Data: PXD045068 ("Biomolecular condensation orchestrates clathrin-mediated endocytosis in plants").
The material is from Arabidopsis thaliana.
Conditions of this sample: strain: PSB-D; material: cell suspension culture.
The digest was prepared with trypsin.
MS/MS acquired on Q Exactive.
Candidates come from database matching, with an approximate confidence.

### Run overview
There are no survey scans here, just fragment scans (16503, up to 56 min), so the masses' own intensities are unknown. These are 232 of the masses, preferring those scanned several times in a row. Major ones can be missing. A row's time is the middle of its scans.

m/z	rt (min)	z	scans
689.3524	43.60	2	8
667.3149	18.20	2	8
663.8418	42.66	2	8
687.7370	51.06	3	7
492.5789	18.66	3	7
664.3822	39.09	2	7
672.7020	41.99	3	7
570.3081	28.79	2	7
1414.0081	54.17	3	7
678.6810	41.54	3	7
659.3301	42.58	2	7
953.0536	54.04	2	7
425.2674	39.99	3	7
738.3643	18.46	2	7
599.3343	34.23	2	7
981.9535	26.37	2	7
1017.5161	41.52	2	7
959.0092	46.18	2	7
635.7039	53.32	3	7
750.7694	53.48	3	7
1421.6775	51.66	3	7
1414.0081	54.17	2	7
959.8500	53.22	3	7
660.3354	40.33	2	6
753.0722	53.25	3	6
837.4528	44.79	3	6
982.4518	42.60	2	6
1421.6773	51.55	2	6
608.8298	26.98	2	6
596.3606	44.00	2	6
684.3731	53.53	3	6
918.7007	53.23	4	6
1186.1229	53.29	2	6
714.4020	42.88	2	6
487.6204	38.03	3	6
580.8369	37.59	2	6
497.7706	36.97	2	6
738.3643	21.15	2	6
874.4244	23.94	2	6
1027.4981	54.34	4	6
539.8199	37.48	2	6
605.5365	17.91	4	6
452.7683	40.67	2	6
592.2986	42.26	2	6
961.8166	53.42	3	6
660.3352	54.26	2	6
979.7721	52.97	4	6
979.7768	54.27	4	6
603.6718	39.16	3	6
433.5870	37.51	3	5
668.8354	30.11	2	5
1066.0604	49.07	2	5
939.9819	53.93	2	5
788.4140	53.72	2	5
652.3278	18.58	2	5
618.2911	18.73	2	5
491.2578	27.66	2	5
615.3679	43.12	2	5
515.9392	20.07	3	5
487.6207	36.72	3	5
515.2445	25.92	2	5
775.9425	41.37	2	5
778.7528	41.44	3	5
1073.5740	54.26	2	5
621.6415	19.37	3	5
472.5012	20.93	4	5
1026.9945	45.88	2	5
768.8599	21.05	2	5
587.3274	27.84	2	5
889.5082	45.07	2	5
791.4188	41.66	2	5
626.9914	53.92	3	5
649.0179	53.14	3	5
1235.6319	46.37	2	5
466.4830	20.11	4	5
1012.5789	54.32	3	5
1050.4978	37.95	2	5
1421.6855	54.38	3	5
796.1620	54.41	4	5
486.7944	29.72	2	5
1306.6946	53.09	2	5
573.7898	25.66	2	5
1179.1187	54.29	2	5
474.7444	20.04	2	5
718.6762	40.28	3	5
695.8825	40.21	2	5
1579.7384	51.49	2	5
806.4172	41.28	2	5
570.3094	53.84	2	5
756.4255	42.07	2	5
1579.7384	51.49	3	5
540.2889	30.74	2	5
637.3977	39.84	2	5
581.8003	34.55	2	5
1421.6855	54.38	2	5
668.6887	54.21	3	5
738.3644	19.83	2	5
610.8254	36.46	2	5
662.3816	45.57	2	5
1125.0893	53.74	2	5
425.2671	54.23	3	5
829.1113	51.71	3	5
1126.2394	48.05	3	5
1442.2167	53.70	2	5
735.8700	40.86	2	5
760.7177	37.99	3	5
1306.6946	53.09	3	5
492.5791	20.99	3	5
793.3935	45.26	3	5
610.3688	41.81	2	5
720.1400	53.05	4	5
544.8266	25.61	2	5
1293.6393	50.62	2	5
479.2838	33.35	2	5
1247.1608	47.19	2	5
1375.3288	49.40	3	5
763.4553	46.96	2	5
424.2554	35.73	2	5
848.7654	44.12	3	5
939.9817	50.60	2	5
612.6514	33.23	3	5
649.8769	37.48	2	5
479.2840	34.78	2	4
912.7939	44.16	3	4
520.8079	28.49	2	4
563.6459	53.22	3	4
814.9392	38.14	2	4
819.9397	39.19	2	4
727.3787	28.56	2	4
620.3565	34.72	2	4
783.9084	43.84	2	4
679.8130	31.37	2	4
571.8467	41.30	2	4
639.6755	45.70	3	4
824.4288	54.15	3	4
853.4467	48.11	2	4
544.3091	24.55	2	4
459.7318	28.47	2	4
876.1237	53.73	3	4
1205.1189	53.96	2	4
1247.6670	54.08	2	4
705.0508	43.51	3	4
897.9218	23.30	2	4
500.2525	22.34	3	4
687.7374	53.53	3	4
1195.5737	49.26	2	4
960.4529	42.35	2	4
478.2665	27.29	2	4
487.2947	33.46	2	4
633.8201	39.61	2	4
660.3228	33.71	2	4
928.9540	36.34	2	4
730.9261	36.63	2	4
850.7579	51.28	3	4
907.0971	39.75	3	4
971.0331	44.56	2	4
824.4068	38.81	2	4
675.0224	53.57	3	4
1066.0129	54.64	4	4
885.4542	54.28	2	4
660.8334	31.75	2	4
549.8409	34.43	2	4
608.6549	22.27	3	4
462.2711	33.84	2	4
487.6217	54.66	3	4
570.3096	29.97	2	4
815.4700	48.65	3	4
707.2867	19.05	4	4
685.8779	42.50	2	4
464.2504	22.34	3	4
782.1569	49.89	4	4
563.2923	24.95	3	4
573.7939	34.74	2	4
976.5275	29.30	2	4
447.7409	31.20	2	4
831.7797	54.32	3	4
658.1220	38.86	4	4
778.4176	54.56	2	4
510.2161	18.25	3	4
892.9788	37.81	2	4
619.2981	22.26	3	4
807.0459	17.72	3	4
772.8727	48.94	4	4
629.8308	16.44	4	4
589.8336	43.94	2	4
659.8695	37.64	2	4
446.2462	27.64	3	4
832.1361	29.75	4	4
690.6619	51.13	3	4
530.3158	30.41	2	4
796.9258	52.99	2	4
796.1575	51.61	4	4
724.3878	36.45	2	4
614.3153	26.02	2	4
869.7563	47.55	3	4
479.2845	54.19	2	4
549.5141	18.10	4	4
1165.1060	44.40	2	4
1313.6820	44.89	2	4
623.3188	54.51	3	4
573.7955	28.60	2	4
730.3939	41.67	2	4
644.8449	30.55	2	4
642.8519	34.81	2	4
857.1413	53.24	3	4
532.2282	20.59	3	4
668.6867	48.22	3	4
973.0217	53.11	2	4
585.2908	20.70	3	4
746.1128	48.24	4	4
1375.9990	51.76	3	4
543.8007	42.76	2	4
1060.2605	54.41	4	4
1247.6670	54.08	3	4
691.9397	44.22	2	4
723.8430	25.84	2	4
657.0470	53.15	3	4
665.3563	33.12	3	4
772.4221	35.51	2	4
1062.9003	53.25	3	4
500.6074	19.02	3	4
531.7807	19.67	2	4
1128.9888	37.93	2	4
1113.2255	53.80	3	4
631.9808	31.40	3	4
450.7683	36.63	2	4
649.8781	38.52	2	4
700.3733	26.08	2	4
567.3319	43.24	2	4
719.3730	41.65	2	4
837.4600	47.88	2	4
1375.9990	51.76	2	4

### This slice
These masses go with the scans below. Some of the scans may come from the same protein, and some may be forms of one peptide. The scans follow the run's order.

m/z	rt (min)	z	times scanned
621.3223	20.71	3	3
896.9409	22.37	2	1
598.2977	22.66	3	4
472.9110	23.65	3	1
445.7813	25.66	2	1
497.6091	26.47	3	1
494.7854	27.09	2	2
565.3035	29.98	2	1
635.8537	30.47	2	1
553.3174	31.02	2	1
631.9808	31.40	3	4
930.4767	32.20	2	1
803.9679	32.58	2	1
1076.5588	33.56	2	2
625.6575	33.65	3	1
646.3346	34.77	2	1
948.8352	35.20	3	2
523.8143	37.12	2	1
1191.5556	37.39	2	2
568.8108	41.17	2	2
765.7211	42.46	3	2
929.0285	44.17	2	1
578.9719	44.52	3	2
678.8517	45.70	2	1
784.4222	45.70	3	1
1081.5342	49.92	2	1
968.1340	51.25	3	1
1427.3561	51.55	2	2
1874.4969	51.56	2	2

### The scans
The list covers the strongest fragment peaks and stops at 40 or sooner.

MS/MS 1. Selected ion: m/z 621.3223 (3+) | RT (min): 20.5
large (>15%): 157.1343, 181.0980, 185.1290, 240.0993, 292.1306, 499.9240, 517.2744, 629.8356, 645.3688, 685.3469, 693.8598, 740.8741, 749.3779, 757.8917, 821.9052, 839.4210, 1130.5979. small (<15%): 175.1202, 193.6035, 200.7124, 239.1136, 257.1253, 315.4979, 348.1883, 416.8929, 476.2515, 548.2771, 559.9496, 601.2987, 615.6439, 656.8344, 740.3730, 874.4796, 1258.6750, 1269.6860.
Peptide call: ALYQQQQQTQKPSASR
Probability correct: 99%
Source protein: BZIP transcriptional activator RSG, putative (T18I24.3, Q9C537)
Peak labels:
| m/z | ion |
|---|---|
| 157.1343 | a2 |
| 175.1202 | y1 |
| 185.1290 | b2 |
| 257.1253 | internal QQ |
| 292.1306 | internal YQ |
| 348.1883 | b3 |
| 476.2515 | b4 |
| 517.2744 | y5 |
| 559.9496 | y14^3+ |
| 615.6439 | p-NH3^3+ |
| 629.8356 | y11^2+ |
| 645.3688 | y6 |
| 685.3469 | y12-NH3^2+ |
| 693.8598 | y12^2+ |
| 749.3779 | y13-NH3^2+ |
| 757.8917 | y13^2+ |
| 839.4210 | y14^2+ |
| 874.4796 | y8 |
| 1130.5979 | y10 |

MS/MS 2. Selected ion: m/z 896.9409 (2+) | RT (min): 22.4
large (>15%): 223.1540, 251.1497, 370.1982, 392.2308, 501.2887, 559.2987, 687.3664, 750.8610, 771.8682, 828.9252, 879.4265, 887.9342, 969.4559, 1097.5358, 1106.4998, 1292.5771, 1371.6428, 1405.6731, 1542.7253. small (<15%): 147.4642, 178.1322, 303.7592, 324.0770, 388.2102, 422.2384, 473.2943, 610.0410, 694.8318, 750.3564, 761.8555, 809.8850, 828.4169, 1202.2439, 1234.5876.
Peptide call: HIHIWHGSEHHQFK
Probability correct: 99%
Source protein: Methylcrotonoyl-CoA carboxylase subunit alpha, mitochondrial (MCCA, Q42523)
Peak labels:
| m/z | ion |
|---|---|
| 223.1540 | a2 |
| 251.1497 | b2 |
| 370.1982 | b3-H2O |
| 388.2102 | b3 |
| 422.2384 | y3 |
| 473.2943 | a4 |
| 501.2887 | b4 |
| 559.2987 | y4 |
| 687.3664 | b5 |
| 694.8318 | y11-NH3^2+ |
| 750.3564 | b12^2+ |
| 750.8610 | b12^2+ iso1 |
| 771.8682 | y12^2+ |
| 828.4169 | y13^2+ |
| 828.9252 | y13^2+ iso1 |
| 887.9342 | p-H2O^2+ |
| 969.4559 | y8 |
| 1097.5358 | b9 |
| 1106.4998 | y9 |
| 1234.5876 | b10 |
| 1292.5771 | y10 |
| 1371.6428 | b11 |
| 1405.6731 | y11 |
| 1542.7253 | y12 |

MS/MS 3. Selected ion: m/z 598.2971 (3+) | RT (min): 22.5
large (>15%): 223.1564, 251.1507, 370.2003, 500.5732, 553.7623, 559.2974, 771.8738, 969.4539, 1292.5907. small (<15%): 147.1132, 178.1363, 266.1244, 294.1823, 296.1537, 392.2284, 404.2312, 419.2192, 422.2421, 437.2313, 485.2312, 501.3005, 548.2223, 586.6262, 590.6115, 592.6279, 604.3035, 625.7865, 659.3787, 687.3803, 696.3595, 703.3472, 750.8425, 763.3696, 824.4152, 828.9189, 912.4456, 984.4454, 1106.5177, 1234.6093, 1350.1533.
Same neutral mass as scan 2, at another charge and at about the same time. The peaks in common include scan 2's b5, b10, y3, y4, y8, y9, y10 and y12^2+.
Peptide call: HIHIWHGSEHHQFK
Probability correct: 99%
Source protein: Methylcrotonoyl-CoA carboxylase subunit alpha, mitochondrial (MCCA, Q42523)
Peak labels:
| m/z | ion |
|---|---|
| 147.1132 | y1 |
| 223.1564 | a2 |
| 251.1507 | b2 |
| 266.1244 | internal HQ |
| 294.1823 | y2 |
| 370.2003 | b3-H2O |
| 404.2312 | y3-H2O |
| 422.2421 | y3 |
| 437.2313 | internal HIW |
| 485.2312 | y8^2+ |
| 501.3005 | b4 |
| 553.7623 | y9^2+ |
| 559.2974 | y4 |
| 592.6279 | p-NH3^3+ |
| 659.3787 | a5 |
| 687.3803 | b5 |
| 696.3595 | y5 |
| 703.3472 | y11^2+ |
| 763.3696 | y12-NH3^2+ |
| 771.8738 | y12^2+ |
| 912.4456 | y7 |
| 969.4539 | y8 |
| 1106.5177 | y9 |
| 1234.6093 | b10 |
| 1292.5907 | y10 |

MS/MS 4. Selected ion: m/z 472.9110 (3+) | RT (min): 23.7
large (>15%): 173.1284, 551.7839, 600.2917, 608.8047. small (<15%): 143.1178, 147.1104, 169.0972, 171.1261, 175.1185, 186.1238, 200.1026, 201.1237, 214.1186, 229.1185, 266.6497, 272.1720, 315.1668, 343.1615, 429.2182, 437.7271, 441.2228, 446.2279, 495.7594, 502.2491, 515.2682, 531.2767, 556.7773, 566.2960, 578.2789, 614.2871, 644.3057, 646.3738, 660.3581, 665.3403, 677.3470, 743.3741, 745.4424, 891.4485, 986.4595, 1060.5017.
Peptide call: SINVENVESNRR
Probability correct: 99%
Source protein: Fructose-bisphosphate aldolase 6, cytosolic (FBA6, Q9SJQ9) (or a close relative)
Peak labels:
| m/z | ion |
|---|---|
| 173.1284 | a2 |
| 175.1185 | y1 |
| 186.1238 | internal NV-CO |
| 201.1237 | b2 |
| 214.1186 | internal NV |
| 229.1185 | internal VE |
| 266.6497 | y4^2+ |
| 315.1668 | b3 |
| 343.1615 | internal NVE |
| 429.2182 | y7-NH3^2+ |
| 437.7271 | y7^2+ |
| 502.2491 | y8^2+ |
| 515.2682 | y4-NH3 |
| 551.7839 | y9^2+ |
| 600.2917 | y10-NH3^2+ |
| 608.8047 | y10^2+ |
| 644.3057 | y5-NH3 |
| 665.3403 | y11^2+ |
| 743.3741 | y6-NH3 |
| 986.4595 | y8-NH3 |

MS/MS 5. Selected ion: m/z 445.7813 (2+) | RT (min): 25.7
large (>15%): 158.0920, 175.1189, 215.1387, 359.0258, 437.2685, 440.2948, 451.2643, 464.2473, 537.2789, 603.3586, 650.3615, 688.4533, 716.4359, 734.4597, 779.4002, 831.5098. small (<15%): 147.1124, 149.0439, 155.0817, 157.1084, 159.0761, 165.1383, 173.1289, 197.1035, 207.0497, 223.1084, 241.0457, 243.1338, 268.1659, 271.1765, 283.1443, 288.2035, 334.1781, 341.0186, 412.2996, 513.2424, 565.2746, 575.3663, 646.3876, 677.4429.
Peptide call: RGLIYLR
Probability correct: 99%
Source protein: Uncharacterized protein (AN1_LOCUS2000, A0A654ECJ5)
Peak labels:
| m/z | ion |
|---|---|
| 157.1084 | y1-H2O |
| 158.0920 | y1-NH3 |
| 175.1189 | y1 |
| 197.1035 | b2-NH3 |
| 271.1765 | y2-NH3 |
| 288.2035 | y2 |
| 412.2996 | a4 |
| 437.2685 | p-NH3^2+ |
| 440.2948 | b4 |
| 451.2643 | y3 |
| 575.3663 | a5 |
| 603.3586 | b5 |
| 677.4429 | y5 |
| 688.4533 | a6 |
| 716.4359 | b6 |
| 734.4597 | y6 |

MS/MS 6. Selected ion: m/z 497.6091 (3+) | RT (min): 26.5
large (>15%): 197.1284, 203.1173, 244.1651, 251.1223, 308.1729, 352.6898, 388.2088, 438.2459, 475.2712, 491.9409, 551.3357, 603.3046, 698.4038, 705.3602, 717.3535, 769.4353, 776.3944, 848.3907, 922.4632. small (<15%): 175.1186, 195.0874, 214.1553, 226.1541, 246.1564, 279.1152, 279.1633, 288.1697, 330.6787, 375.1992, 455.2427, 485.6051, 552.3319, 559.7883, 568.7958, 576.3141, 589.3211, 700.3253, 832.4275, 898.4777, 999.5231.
Peptide call: QIIHTEAFIGHPK
Probability correct: 99%
Source protein: Adenylyltransferase and sulfurtransferase MOCS3 (MOCS3, Q9ZNW0)
Peak labels:
| m/z | ion |
|---|---|
| 195.0874 | internal GH |
| 214.1553 | a2 |
| 226.1541 | y2-H2O |
| 244.1651 | y2 |
| 288.1697 | b5-H2O^2+ |
| 308.1729 | internal IGH |
| 352.6898 | b6-H2O^2+ |
| 388.2088 | b7-H2O^2+ |
| 438.2459 | y4 |
| 455.2427 | internal FIGH |
| 475.2712 | b4-NH3 |
| 551.3357 | y5 |
| 559.7883 | y10-H2O^2+ |
| 568.7958 | y10^2+ |
| 576.3141 | b5-NH3 |
| 698.4038 | y6 |
| 705.3602 | b6-NH3 |
| 769.4353 | y7 |
| 776.3944 | b7-NH3 |
| 898.4777 | y8 |
| 999.5231 | y9 |

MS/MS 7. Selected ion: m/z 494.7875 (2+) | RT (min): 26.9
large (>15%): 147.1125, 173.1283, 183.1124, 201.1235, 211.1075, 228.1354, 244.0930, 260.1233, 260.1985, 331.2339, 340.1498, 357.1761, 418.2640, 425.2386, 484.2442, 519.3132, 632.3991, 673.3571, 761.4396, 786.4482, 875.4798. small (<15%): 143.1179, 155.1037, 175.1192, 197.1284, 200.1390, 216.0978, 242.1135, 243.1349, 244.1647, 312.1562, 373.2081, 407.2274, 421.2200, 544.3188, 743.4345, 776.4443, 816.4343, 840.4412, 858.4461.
Peptide call: LNELTSALK
Probability correct: 99%
Source protein: Adenylyltransferase and sulfurtransferase MOCS3 (MOCS3, Q9ZNW0)
Peak labels:
| m/z | ion |
|---|---|
| 147.1125 | y1 |
| 200.1390 | a2 |
| 201.1235 | y4-NH3^2+ |
| 211.1075 | b2-NH3 |
| 216.0978 | internal NE-CO |
| 228.1354 | b2 |
| 242.1135 | internal TSA-H2O |
| 243.1349 | internal EL |
| 244.0930 | internal NE |
| 260.1233 | internal TSA |
| 260.1985 | y2 |
| 331.2339 | y3 |
| 340.1498 | b3-NH3 |
| 357.1761 | b3 |
| 373.2081 | internal LTSA |
| 418.2640 | y4 |
| 519.3132 | y5 |
| 632.3991 | y6 |
| 743.4345 | y7-H2O |
| 761.4396 | y7 |
| 858.4461 | y8-NH3 |
| 875.4798 | y8 |

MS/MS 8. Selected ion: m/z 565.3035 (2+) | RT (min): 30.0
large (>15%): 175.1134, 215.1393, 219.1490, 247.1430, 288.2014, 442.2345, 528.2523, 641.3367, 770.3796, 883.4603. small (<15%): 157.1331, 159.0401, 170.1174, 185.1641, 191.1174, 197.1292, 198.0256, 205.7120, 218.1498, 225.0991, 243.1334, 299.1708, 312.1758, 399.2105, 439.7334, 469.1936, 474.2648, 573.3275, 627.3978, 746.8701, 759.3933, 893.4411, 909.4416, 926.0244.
Peptide call: FVLELESHR
Probability correct: 99%
Source protein: Uncharacterized protein (AN1_LOCUS2000, A0A654ECJ5)
Peak labels:
| m/z | ion |
|---|---|
| 215.1393 | internal LE-CO |
| 219.1490 | a2 |
| 225.0991 | internal SH |
| 243.1334 | internal LE |
| 247.1430 | b2 |
| 312.1758 | y2 |
| 399.2105 | y3 |
| 442.2345 | y7^2+ |
| 528.2523 | y4 |
| 641.3367 | y5 |
| 770.3796 | y6 |
| 883.4603 | y7 |

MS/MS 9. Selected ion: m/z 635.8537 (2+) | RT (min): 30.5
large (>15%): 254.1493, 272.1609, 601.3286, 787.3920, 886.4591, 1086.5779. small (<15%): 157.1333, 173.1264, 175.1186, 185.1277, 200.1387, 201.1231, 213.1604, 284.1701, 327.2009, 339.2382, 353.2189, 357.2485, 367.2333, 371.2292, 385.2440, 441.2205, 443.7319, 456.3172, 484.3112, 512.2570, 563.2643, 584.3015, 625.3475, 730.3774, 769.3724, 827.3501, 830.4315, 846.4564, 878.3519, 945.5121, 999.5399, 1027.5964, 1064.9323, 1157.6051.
Peptide call: LASLVGEPLSER
Probability correct: 99%
Source protein: Adenylyltransferase and sulfurtransferase MOCS3 (MOCS3, Q9ZNW0)
Peak labels:
| m/z | ion |
|---|---|
| 157.1333 | a2 |
| 173.1264 | internal SL-CO |
| 175.1186 | y1 |
| 185.1277 | b2 |
| 201.1231 | internal SL |
| 213.1604 | internal LV |
| 254.1493 | b3-H2O |
| 272.1609 | b3 |
| 357.2485 | a4 |
| 367.2333 | b4-H2O |
| 371.2292 | internal ASLV |
| 385.2440 | b4 |
| 443.7319 | y8^2+ |
| 456.3172 | a5 |
| 484.3112 | b5 |
| 584.3015 | y5-NH3 |
| 601.3286 | y5 |
| 730.3774 | y6 |
| 787.3920 | y7 |
| 886.4591 | y8 |
| 999.5399 | y9 |
| 1086.5779 | y10 |
| 1157.6051 | y11 |

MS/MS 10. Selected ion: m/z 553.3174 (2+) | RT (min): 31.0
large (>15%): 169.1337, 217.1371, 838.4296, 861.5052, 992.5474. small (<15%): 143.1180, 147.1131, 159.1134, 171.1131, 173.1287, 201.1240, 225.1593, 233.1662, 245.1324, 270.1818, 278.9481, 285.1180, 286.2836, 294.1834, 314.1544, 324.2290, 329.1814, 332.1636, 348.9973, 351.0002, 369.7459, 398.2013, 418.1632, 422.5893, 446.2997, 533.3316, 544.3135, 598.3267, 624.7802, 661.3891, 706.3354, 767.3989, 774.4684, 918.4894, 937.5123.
Peptide call: LMSLQSSLVK
Probability correct: 99%
Source protein: Uncharacterized protein (AN1_LOCUS2000, A0A654ECJ5)
Peak labels:
| m/z | ion |
|---|---|
| 147.1131 | y1 |
| 173.1287 | internal SL-CO |
| 201.1240 | internal SL |
| 217.1371 | a2 |
| 245.1324 | b2 |
| 314.1544 | b3-H2O |
| 329.1814 | internal SLQ |
| 332.1636 | b3 |
| 446.2997 | y4 |
| 533.3316 | y5 |
| 544.3135 | p-H2O^2+ |
| 661.3891 | y6 |
| 774.4684 | y7 |
| 861.5052 | y8 |
| 992.5474 | y9 |

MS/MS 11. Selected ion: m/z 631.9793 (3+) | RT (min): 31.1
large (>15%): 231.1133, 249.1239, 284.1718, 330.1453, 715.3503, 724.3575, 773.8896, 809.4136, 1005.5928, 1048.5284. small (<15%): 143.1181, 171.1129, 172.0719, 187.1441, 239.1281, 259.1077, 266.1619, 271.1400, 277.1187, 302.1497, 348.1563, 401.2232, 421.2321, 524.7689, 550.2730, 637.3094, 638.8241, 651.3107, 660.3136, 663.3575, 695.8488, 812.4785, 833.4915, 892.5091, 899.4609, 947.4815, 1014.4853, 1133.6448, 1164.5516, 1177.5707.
Peptide call: EFAVGNVETHFIEHHK
Probability correct: 99%
Source protein: Methylcrotonoyl-CoA carboxylase subunit alpha, mitochondrial (MCCA, Q42523)
Peak labels:
| m/z | ion |
|---|---|
| 143.1181 | internal AV-CO |
| 171.1129 | internal AV |
| 172.0719 | internal GN |
| 249.1239 | a2 |
| 259.1077 | b2-H2O |
| 266.1619 | y2-H2O |
| 271.1400 | internal VGN |
| 277.1187 | b2 |
| 284.1718 | y2 |
| 330.1453 | b3-H2O |
| 348.1563 | b3 |
| 421.2321 | y3 |
| 524.7689 | y8^2+ |
| 550.2730 | y4 |
| 638.8241 | y10^2+ |
| 663.3575 | y5 |
| 695.8488 | y11^2+ |
| 715.3503 | y12-H2O^2+ |
| 724.3575 | y12^2+ |
| 773.8896 | y13^2+ |
| 809.4136 | y14^2+ |
| 947.4815 | y7 |
| 1048.5284 | y8 |
| 1177.5707 | y9 |

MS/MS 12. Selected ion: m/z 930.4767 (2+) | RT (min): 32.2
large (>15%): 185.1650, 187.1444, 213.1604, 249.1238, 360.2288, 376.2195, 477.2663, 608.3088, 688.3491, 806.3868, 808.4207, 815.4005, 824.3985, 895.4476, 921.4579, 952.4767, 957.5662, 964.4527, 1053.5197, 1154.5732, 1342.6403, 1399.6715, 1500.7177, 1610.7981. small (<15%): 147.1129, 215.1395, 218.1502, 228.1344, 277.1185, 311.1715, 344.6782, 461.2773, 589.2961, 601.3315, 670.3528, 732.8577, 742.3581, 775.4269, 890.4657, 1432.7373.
Peptide call: IVFTGSTTTGSSIMTSAAK
Probability correct: 99%
Source protein: Aminoaldehyde dehydrogenase ALDH10A9, peroxisomal (ALDH10A9, Q9STS1)
Peak labels:
| m/z | ion |
|---|---|
| 147.1129 | y1 |
| 185.1650 | a2 |
| 213.1604 | b2 |
| 218.1502 | y2 |
| 249.1238 | internal FT |
| 360.2288 | b3 |
| 376.2195 | y4 |
| 461.2773 | b4 |
| 477.2663 | y5 |
| 608.3088 | y6 |
| 742.3581 | y16-NH3^2+ |
| 808.4207 | y8 |
| 815.4005 | y17-H2O^2+ |
| 824.3985 | y17^2+ |
| 890.4657 | b9-H2O |
| 895.4476 | y9 |
| 952.4767 | y10 |
| 1053.5197 | y11 |
| 1154.5732 | y12 |
| 1342.6403 | y14 |
| 1399.6715 | y15 |
| 1500.7177 | y16 |

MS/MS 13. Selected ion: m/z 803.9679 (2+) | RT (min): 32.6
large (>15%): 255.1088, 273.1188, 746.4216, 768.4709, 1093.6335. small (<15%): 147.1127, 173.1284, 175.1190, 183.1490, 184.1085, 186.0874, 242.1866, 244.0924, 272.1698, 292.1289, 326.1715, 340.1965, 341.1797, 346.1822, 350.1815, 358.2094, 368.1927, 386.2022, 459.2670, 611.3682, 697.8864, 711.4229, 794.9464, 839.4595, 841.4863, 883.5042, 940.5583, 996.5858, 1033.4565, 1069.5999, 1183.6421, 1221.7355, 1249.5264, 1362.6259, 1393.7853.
Peptide call: ANSIKPLDPIVLGNR
Probability correct: 99%
Source protein: Uncharacterized protein (AN1_LOCUS2000, A0A654ECJ5)
Peak labels:
| m/z | ion |
|---|---|
| 175.1190 | y1 |
| 186.0874 | b2 |
| 242.1866 | internal IK |
| 255.1088 | b3-H2O |
| 273.1188 | b3 |
| 326.1715 | internal PLD |
| 346.1822 | y3 |
| 358.2094 | a4 |
| 368.1927 | b4-H2O |
| 386.2022 | b4 |
| 459.2670 | y4 |
| 611.3682 | y11^2+ |
| 711.4229 | y13^2+ |
| 768.4709 | y7 |
| 839.4595 | b8 |
| 883.5042 | y8 |
| 996.5858 | y9 |
| 1093.6335 | y10 |
| 1221.7355 | y11 |

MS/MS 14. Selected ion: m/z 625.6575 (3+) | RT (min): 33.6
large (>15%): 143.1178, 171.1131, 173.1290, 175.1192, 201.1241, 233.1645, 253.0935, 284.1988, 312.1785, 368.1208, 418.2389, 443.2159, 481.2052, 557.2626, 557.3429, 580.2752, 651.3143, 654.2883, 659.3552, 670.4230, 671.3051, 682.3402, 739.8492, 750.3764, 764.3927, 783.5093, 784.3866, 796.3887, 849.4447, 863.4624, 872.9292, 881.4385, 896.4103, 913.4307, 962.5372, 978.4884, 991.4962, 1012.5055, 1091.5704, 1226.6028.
Peptide call: LGIIDHDVVELNNMHR
Probability correct: 99%
Source protein: Adenylyltransferase and sulfurtransferase MOCS3 (MOCS3, Q9ZNW0)
Peak labels:
| m/z | ion |
|---|---|
| 143.1178 | a2 |
| 171.1131 | b2 |
| 175.1192 | y1 |
| 253.0935 | internal DH |
| 284.1988 | b3 |
| 312.1785 | y2 |
| 368.1208 | internal DHD |
| 443.2159 | y3 |
| 481.2052 | internal IDHD |
| 557.2626 | y4 |
| 654.2883 | y5-NH3 |
| 671.3051 | y5 |
| 682.3402 | y11^2+ |
| 739.8492 | y12^2+ |
| 764.3927 | b7 |
| 784.3866 | y6 |
| 796.3887 | y13^2+ |
| 863.4624 | b8 |
| 872.9292 | y15-NH3^2+ |
| 881.4385 | y15^2+ |
| 896.4103 | y7-NH3 |
| 913.4307 | y7 |
| 962.5372 | b9 |
| 1012.5055 | y8 |
| 1091.5704 | b10 |
| 1226.6028 | y10 |

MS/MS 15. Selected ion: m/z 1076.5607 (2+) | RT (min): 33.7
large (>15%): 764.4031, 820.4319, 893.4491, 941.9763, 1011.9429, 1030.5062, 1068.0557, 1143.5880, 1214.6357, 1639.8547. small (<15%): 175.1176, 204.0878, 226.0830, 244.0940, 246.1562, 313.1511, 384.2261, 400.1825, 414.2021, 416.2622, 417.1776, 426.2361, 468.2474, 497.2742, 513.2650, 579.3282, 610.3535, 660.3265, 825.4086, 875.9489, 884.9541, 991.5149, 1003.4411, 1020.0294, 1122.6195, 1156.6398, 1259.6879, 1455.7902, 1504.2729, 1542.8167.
Peptide call: IGVNEPSQLAIHENAYGLAR
Probability correct: 99%
Source protein: Fructose-bisphosphate aldolase 6, cytosolic (FBA6, Q9SJQ9)
Peak labels:
| m/z | ion |
|---|---|
| 175.1176 | y1 |
| 226.0830 | internal NE-H2O |
| 244.0940 | internal NE |
| 246.1562 | y2 |
| 313.1511 | internal PSQ |
| 384.2261 | b4 |
| 400.1825 | internal GVNE |
| 416.2622 | y4 |
| 426.2361 | internal PSQL |
| 497.2742 | internal PSQLA |
| 513.2650 | b5 |
| 579.3282 | y5 |
| 610.3535 | internal PSQLAI |
| 764.4031 | y7 |
| 820.4319 | y15^2+ |
| 825.4086 | b8 |
| 875.9489 | y16-H2O^2+ |
| 884.9541 | y16^2+ |
| 893.4491 | y8 |
| 941.9763 | y17^2+ |
| 991.5149 | y18^2+ |
| 1020.0294 | y19^2+ |
| 1030.5062 | y9 |
| 1068.0557 | p-NH3^2+ |
| 1122.6195 | b11 |
| 1143.5880 | y10 |
| 1214.6357 | y11 |
| 1259.6879 | b12 |
| 1455.7902 | y13 |
| 1542.8167 | y14 |
| 1639.8547 | y15 |

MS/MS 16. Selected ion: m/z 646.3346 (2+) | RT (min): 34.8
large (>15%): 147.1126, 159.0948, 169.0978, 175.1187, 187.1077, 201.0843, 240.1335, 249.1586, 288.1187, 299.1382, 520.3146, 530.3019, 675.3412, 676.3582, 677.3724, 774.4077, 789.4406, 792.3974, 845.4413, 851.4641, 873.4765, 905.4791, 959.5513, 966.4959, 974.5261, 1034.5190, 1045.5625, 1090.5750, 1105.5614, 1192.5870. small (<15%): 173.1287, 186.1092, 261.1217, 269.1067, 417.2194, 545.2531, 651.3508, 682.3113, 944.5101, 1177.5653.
Peptide call: VSAELDFLNQR
Probability correct: 99%
Source protein: BZIP transcriptional activator RSG, putative (T18I24.3, Q9C537)
Peak labels:
| m/z | ion |
|---|---|
| 169.0978 | b2-H2O |
| 175.1187 | y1 |
| 187.1077 | b2 |
| 240.1335 | b3-H2O |
| 288.1187 | internal SAE |
| 417.2194 | y3 |
| 530.3019 | y4 |
| 677.3724 | y5 |
| 792.3974 | y6 |
| 905.4791 | y7 |
| 1034.5190 | y8 |
| 1105.5614 | y9 |
| 1192.5870 | y10 |

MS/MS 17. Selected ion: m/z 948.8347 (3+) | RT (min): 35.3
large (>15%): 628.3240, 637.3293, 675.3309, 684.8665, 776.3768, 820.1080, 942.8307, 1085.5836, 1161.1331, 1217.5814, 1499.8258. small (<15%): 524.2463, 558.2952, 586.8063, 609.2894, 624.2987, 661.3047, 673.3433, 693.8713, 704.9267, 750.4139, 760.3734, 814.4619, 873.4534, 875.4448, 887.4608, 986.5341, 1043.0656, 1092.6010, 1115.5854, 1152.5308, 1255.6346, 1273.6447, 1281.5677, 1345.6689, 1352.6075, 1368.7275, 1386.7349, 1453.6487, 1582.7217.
Peptide call: ALSDHHVLLEGTLLKPNMVTPGSESAK
Probability correct: 99%
Source protein: Fructose-bisphosphate aldolase 6, cytosolic (FBA6, Q9SJQ9)
Peak labels:
| m/z | ion |
|---|---|
| 524.2463 | b5 |
| 558.2952 | b10^2+ |
| 586.8063 | b11^2+ |
| 609.2894 | y12^2+ |
| 628.3240 | b12-H2O^2+ |
| 637.3293 | b12^2+ |
| 661.3047 | b6 |
| 673.3433 | y13^2+ |
| 675.3309 | y7 |
| 684.8665 | b13-H2O^2+ |
| 693.8713 | b13^2+ |
| 750.4139 | b14^2+ |
| 760.3734 | b7 |
| 776.3768 | y8 |
| 814.4619 | b15^2+ |
| 873.4534 | b8 |
| 875.4448 | y9 |
| 887.4608 | y25^3+ |
| 942.8307 | p-H2O^3+ |
| 986.5341 | b9 |
| 1043.0656 | y20^2+ |
| 1085.5836 | b20^2+ |
| 1092.6010 | y21^2+ |
| 1115.5854 | b10 |
| 1161.1331 | y22^2+ |
| 1217.5814 | y12 |
| 1255.6346 | b12-H2O |
| 1273.6447 | b12 |
| 1345.6689 | y13 |
| 1368.7275 | b13-H2O |
| 1386.7349 | b13 |
| 1499.8258 | b14 |

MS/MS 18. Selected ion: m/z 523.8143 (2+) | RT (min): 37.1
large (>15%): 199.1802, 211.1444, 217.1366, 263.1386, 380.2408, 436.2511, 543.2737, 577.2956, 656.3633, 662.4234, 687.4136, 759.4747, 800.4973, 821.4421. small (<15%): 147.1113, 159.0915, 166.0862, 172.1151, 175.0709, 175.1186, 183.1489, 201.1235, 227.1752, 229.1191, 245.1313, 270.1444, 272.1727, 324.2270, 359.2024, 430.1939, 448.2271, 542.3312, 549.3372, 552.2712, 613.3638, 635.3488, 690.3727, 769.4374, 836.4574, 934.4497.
Peptide call: SSLPLIFAAK
Probability correct: 99%
Source protein: Small-subunit processome Utp12 domain-containing protein (AXX17_At5g10940, A0A178UCI2)
Peak labels:
| m/z | ion |
|---|---|
| 147.1113 | y1 |
| 175.0709 | b2 |
| 201.1235 | y2-NH3 |
| 270.1444 | b3-H2O |
| 324.2270 | internal LPL |
| 380.2408 | y7^2+ |
| 436.2511 | y4 |
| 542.3312 | internal PLIFA |
| 549.3372 | y5 |
| 662.4234 | y6 |
| 759.4747 | y7 |

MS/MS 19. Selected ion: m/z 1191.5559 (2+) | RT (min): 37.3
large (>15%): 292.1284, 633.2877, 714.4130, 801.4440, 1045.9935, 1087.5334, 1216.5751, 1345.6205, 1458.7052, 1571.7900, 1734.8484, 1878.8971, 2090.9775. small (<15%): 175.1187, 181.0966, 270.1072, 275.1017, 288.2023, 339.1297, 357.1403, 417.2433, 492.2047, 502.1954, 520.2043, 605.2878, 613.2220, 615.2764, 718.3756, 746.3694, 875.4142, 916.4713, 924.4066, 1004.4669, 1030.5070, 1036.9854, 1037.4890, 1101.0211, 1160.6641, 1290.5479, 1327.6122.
Peptide call: YQPDGSYLIEEGNDSPSLELR
Probability correct: 99%
Source protein: Methylcrotonoyl-CoA carboxylase subunit alpha, mitochondrial (MCCA, Q42523)
Peak labels:
| m/z | ion |
|---|---|
| 175.1187 | y1 |
| 270.1072 | internal PDG |
| 275.1017 | b2-NH3 |
| 288.2023 | y2 |
| 292.1284 | b2 |
| 357.1403 | internal PDGS |
| 417.2433 | y3 |
| 520.2043 | internal PDGSY |
| 633.2877 | internal PDGSYL |
| 714.4130 | y6 |
| 801.4440 | y7 |
| 916.4713 | y8 |
| 924.4066 | b8 |
| 1030.5070 | y9 |
| 1036.9854 | y19-H2O^2+ |
| 1037.4890 | b9 |
| 1045.9935 | y19^2+ |
| 1087.5334 | y10 |
| 1101.0211 | y20-H2O^2+ |
| 1216.5751 | y11 |
| 1327.6122 | y12-H2O |
| 1345.6205 | y12 |
| 1458.7052 | y13 |
| 1571.7900 | y14 |
| 1734.8484 | y15 |
| 1878.8971 | y17 |
| 2090.9775 | y19 |

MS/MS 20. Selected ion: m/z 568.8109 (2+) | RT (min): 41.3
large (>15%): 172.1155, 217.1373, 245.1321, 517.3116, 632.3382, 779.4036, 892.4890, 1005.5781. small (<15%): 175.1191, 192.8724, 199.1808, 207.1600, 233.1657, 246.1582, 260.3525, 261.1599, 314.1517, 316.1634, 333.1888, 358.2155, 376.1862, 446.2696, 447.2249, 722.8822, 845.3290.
Peptide call: MLLFDALSAR
Probability correct: 99%
Source protein: Adenylyltransferase and sulfurtransferase MOCS3 (MOCS3, Q9ZNW0)
Peak labels:
| m/z | ion |
|---|---|
| 175.1191 | y1 |
| 217.1373 | a2 |
| 233.1657 | internal LF-CO |
| 245.1321 | b2 |
| 246.1582 | y2 |
| 261.1599 | internal LF |
| 316.1634 | y3-NH3 |
| 333.1888 | y3 |
| 358.2155 | b3 |
| 376.1862 | internal LFD |
| 446.2696 | y4 |
| 447.2249 | internal LFDA |
| 517.3116 | y5 |
| 632.3382 | y6 |
| 779.4036 | y7 |
| 892.4890 | y8 |
| 1005.5781 | y9 |

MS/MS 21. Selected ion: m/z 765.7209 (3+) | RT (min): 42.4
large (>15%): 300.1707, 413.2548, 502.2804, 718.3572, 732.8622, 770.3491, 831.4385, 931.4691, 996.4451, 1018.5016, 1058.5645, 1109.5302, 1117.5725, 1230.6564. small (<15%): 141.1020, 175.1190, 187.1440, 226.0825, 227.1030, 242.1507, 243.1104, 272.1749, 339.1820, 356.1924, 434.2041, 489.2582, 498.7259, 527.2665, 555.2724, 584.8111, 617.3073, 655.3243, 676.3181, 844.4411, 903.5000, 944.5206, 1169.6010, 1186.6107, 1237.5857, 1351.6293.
Peptide call: no reliable match

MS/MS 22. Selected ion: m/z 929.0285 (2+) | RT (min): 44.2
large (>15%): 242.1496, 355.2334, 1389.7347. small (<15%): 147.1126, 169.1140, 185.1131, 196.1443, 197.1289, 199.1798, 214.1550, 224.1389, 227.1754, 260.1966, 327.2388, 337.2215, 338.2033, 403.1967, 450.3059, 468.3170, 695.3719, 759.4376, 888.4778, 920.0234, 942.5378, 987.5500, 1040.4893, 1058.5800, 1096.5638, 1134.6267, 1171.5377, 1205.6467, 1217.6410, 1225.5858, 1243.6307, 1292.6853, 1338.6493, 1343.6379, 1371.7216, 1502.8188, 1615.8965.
Peptide call: QLLLPSFAVEGQSNLLK
Probability correct: 99%
Source protein: Adenylyltransferase and sulfurtransferase MOCS3 (MOCS3, Q9ZNW0)
Peak labels:
| m/z | ion |
|---|---|
| 147.1126 | y1 |
| 199.1798 | internal LL-CO |
| 214.1550 | a2 |
| 224.1389 | b2-H2O |
| 227.1754 | internal LL |
| 242.1496 | b2 |
| 260.1966 | y2 |
| 327.2388 | a3 |
| 337.2215 | b3-H2O |
| 338.2033 | b3-NH3 |
| 355.2334 | b3 |
| 403.1967 | internal PSFA |
| 450.3059 | b4-H2O |
| 468.3170 | b4 |
| 695.3719 | y13^2+ |
| 759.4376 | y7 |
| 888.4778 | y8 |
| 920.0234 | p-H2O^2+ |
| 987.5500 | y9 |
| 1058.5800 | y10 |
| 1205.6467 | y11 |
| 1292.6853 | y12 |
| 1371.7216 | y13-H2O |
| 1389.7347 | y13 |
| 1502.8188 | y14 |
| 1615.8965 | y15 |

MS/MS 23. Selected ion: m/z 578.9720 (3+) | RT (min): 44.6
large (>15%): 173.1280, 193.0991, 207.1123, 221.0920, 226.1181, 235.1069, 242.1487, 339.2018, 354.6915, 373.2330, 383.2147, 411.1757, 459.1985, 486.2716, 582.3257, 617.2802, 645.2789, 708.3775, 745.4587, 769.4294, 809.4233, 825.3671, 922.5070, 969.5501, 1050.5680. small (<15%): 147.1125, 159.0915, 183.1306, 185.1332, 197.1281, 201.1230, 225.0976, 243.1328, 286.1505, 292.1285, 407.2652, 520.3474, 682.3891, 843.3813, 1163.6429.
Peptide call: SFSHWPTFPQIFIK
Probability correct: 99%
Source protein: Monothiol glutaredoxin-S15, mitochondrial (GRXS15, Q8LBK6)
Peak labels:
| m/z | ion |
|---|---|
| 147.1125 | y1 |
| 159.0915 | imm W |
| 207.1123 | a2 |
| 235.1069 | b2 |
| 339.2018 | internal PQI |
| 373.2330 | y6^2+ |
| 407.2652 | y3 |
| 411.1757 | internal SHW |
| 459.1985 | b4 |
| 486.2716 | internal FPQI |
| 520.3474 | y4 |
| 617.2802 | a5 |
| 645.2789 | b5 |
| 745.4587 | y6 |
| 825.3671 | b7-H2O |
| 843.3813 | b7 |

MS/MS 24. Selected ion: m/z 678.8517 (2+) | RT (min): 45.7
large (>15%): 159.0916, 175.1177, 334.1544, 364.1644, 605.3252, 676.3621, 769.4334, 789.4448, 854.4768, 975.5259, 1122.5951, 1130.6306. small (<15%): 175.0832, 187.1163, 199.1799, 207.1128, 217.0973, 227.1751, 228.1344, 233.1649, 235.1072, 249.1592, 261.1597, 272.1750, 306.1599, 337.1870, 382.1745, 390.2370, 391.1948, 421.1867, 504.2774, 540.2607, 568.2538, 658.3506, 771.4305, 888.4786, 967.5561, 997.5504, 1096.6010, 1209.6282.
Peptide call: FSFWLATLTDR
Probability correct: 99%
Source protein: Uncharacterized protein (AN1_LOCUS2000, A0A654ECJ5)
Peak labels:
| m/z | ion |
|---|---|
| 159.0916 | imm W |
| 175.1177 | y1 |
| 207.1128 | a2 |
| 217.0973 | b2-H2O |
| 235.1072 | b2 |
| 306.1599 | internal FW-CO |
| 334.1544 | internal FW |
| 364.1644 | b3-H2O |
| 382.1745 | b3 |
| 391.1948 | y3 |
| 421.1867 | internal SFW |
| 504.2774 | y4 |
| 540.2607 | a4 |
| 568.2538 | b4 |
| 605.3252 | y5 |
| 658.3506 | y6-H2O |
| 676.3621 | y6 |
| 771.4305 | y7-H2O |
| 789.4448 | y7 |
| 975.5259 | y8 |
| 1122.5951 | y9 |
| 1209.6282 | y10 |

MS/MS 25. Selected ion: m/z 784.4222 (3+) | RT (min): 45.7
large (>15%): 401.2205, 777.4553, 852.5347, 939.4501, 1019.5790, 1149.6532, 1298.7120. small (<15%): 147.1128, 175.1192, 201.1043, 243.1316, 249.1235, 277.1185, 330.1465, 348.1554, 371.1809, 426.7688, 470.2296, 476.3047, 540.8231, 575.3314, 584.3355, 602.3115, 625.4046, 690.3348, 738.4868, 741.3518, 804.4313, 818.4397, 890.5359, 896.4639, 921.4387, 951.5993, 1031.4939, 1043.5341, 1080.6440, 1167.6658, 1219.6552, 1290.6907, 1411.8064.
Peptide call: RLEILLNVESMIPTPQDPER as its M+1 isotope
Probability correct: 99%
Source protein: Uncharacterized protein (AN1_LOCUS2000, A0A654ECJ5)
Peak labels:
| m/z | ion |
|---|---|
| 175.1192 | y1 |
| 371.1809 | y6^2+ |
| 401.2205 | y3 |
| 426.7688 | b7^2+ |
| 470.2296 | y8^2+ |
| 476.3047 | b8^2+ |
| 540.8231 | b9^2+ |
| 575.3314 | b10-H2O^2+ |
| 584.3355 | b10^2+ |
| 625.4046 | b5 |
| 738.4868 | b6 |
| 741.3518 | y6 |
| 852.5347 | b7 |
| 921.4387 | y8-H2O |
| 939.4501 | y8 |
| 951.5993 | b8 |
| 1080.6440 | b9 |
| 1149.6532 | b10-H2O |
| 1167.6658 | b10 |
| 1298.7120 | b11 |
| 1411.8064 | b12 |

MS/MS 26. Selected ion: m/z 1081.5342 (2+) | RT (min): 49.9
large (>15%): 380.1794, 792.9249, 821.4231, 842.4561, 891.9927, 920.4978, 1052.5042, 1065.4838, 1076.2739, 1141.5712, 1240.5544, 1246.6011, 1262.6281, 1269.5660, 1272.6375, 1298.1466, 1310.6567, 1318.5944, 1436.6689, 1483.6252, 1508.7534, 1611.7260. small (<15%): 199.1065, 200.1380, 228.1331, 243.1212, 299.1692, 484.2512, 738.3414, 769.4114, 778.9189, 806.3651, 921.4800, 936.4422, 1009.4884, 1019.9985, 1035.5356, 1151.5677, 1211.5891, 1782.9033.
Peptide call: DIIGGLEAWAANVNPNFPTY
Probability correct: 90%
Source protein: Adenylyltransferase and sulfurtransferase MOCS3 (MOCS3, Q9ZNW0)
Peak labels:
| m/z | ion |
|---|---|
| 380.1794 | y3 |
| 738.3414 | y6 |
| 769.4114 | b8 |
| 1065.4838 | y9 |
| 1211.5891 | b12 |
| 1310.6567 | b13 |
| 1782.9033 | b17 |

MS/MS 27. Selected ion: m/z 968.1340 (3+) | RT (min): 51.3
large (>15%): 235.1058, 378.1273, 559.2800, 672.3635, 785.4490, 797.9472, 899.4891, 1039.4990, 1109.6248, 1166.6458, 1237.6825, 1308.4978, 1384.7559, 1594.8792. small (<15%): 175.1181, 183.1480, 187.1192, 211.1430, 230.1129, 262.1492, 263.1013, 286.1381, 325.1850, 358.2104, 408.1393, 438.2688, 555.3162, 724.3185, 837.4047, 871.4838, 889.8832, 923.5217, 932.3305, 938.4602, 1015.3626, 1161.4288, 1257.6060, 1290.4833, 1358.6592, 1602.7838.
Peptide call: DFDYEDFTQFPLFAGPLNLLPAESR
Probability correct: 99%
Source protein: Adenylyltransferase and sulfurtransferase MOCS3 (MOCS3, Q9ZNW0)
Peak labels:
| m/z | ion |
|---|---|
| 175.1181 | y1 |
| 183.1480 | internal PL-CO |
| 211.1430 | internal PL |
| 230.1129 | internal TQ |
| 235.1058 | a2 |
| 262.1492 | y2 |
| 263.1013 | b2 |
| 325.1850 | internal PLN |
| 358.2104 | internal FPL |
| 378.1273 | b3 |
| 408.1393 | internal DYE |
| 438.2688 | internal PLNL |
| 555.3162 | y10^2+ |
| 559.2800 | y5 |
| 672.3635 | y6 |
| 785.4490 | y7 |
| 797.9472 | y15^2+ |
| 871.4838 | y16^2+ |
| 899.4891 | y8 |
| 932.3305 | b7 |
| 1015.3626 | b8-H2O |
| 1109.6248 | y10 |
| 1161.4288 | b9 |
| 1166.6458 | y11 |
| 1237.6825 | y12 |
| 1290.4833 | b10-H2O |
| 1308.4978 | b10 |
| 1384.7559 | y13 |
| 1594.8792 | y15 |
Likely co-fragmented peptide: AADVALGWSVALGSPFTFATTLEQEYR, charge 3, m/z 967.48; its peaks: y5 724.3185, y6 837.4047, y8 1039.4990, y10 1257.6060, y11 1358.6592

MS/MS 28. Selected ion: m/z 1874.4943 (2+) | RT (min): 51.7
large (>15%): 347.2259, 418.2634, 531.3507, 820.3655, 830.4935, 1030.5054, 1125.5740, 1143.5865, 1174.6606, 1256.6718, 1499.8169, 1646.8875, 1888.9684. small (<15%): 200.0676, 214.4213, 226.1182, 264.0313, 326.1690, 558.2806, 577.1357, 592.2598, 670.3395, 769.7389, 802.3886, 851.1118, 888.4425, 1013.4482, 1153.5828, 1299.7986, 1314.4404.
Peptide call: not identified

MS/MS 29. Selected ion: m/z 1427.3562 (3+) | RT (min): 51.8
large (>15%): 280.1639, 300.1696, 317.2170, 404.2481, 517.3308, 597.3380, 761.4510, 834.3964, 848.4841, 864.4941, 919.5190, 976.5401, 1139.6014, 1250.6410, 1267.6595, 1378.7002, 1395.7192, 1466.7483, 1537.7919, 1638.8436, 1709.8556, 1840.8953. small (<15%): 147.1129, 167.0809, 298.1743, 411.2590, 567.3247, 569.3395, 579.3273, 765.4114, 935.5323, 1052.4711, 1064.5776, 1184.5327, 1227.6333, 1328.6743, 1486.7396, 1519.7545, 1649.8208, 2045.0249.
Peptide call: no reliable match

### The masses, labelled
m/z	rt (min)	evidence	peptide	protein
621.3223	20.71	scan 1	ALYQQQQQTQKPSASR	T18I24.3
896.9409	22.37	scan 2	HIHIWHGSEHHQFK	MCCA
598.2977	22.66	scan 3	HIHIWHGSEHHQFK	MCCA
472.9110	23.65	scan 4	SINVENVESNRR	FBA6 (or a close relative)
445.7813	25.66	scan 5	RGLIYLR	Uncharacterized protein (A0A654ECJ5)
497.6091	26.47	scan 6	QIIHTEAFIGHPK	MOCS3
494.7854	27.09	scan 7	LNELTSALK	MOCS3
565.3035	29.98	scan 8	FVLELESHR	Uncharacterized protein (A0A654ECJ5)
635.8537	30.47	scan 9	LASLVGEPLSER	MOCS3
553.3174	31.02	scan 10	LMSLQSSLVK	Uncharacterized protein (A0A654ECJ5)
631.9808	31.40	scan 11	EFAVGNVETHFIEHHK	MCCA
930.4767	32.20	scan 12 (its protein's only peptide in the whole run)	IVFTGSTTTGSSIMTSAAK	ALDH10A9 (rests on one peptide)
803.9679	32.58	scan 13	ANSIKPLDPIVLGNR	Uncharacterized protein (A0A654ECJ5)
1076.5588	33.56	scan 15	IGVNEPSQLAIHENAYGLAR	FBA6
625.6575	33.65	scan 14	LGIIDHDVVELNNMHR	MOCS3
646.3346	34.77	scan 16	VSAELDFLNQR	T18I24.3
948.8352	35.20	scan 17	ALSDHHVLLEGTLLKPNMVTPGSESAK	FBA6
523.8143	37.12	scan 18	SSLPLIFAAK	Small-subunit processome Utp12 domain-containing protein (A0A178UCI2)
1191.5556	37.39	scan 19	YQPDGSYLIEEGNDSPSLELR	MCCA
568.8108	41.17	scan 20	MLLFDALSAR	MOCS3
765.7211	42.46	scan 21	not assigned	-
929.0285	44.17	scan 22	QLLLPSFAVEGQSNLLK	MOCS3
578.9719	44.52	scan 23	SFSHWPTFPQIFIK	GRXS15
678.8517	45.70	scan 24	FSFWLATLTDR	Uncharacterized protein (A0A654ECJ5)
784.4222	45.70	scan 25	RLEILLNVESMIPTPQDPER as its M+1 isotope	Uncharacterized protein (A0A654ECJ5)
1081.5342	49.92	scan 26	DIIGGLEAWAANVNPNFPTY	MOCS3
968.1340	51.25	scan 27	DFDYEDFTQFPLFAGPLNLLPAESR	MOCS3
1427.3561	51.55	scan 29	not assigned	-
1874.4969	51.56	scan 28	not assigned	-

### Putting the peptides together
- Scans 1 and 16: 2 peptides of BZIP transcriptional activator RSG, putative (T18I24.3, Q9C537). These scans cover residues 271-281 and 339-354 of its 405 residues.
- Scans 2, 3, 11 and 19: 3 peptides of Methylcrotonoyl-CoA carboxylase subunit alpha, mitochondrial (MCCA, Q42523). These scans cover residues 468-483, 572-592 and 624-637 of its 734 residues.
- Scans 4, 15 and 17: 3 peptides of Fructose-bisphosphate aldolase 6, cytosolic (FBA6, Q9SJQ9). These scans cover residues 42-53, 149-168 and 211-237 of its 358 residues. 1 of the peptides could also come from a close relative.
- Scans 5, 8, 10, 13, 24 and 25: 6 peptides of Uncharacterized protein (AN1_LOCUS2000, A0A654ECJ5). These scans cover residues 66-80, 123-132, 350-358, 422-452 and 472-478 of its 487 residues.
- Scans 6, 7, 9, 14, 20, 22, 26 and 27: 8 peptides of Adenylyltransferase and sulfurtransferase MOCS3 (MOCS3, Q9ZNW0). These scans cover residues 75-91, 118-146, 272-293, 322-346, 393-401 and 445-464 of its 464 residues.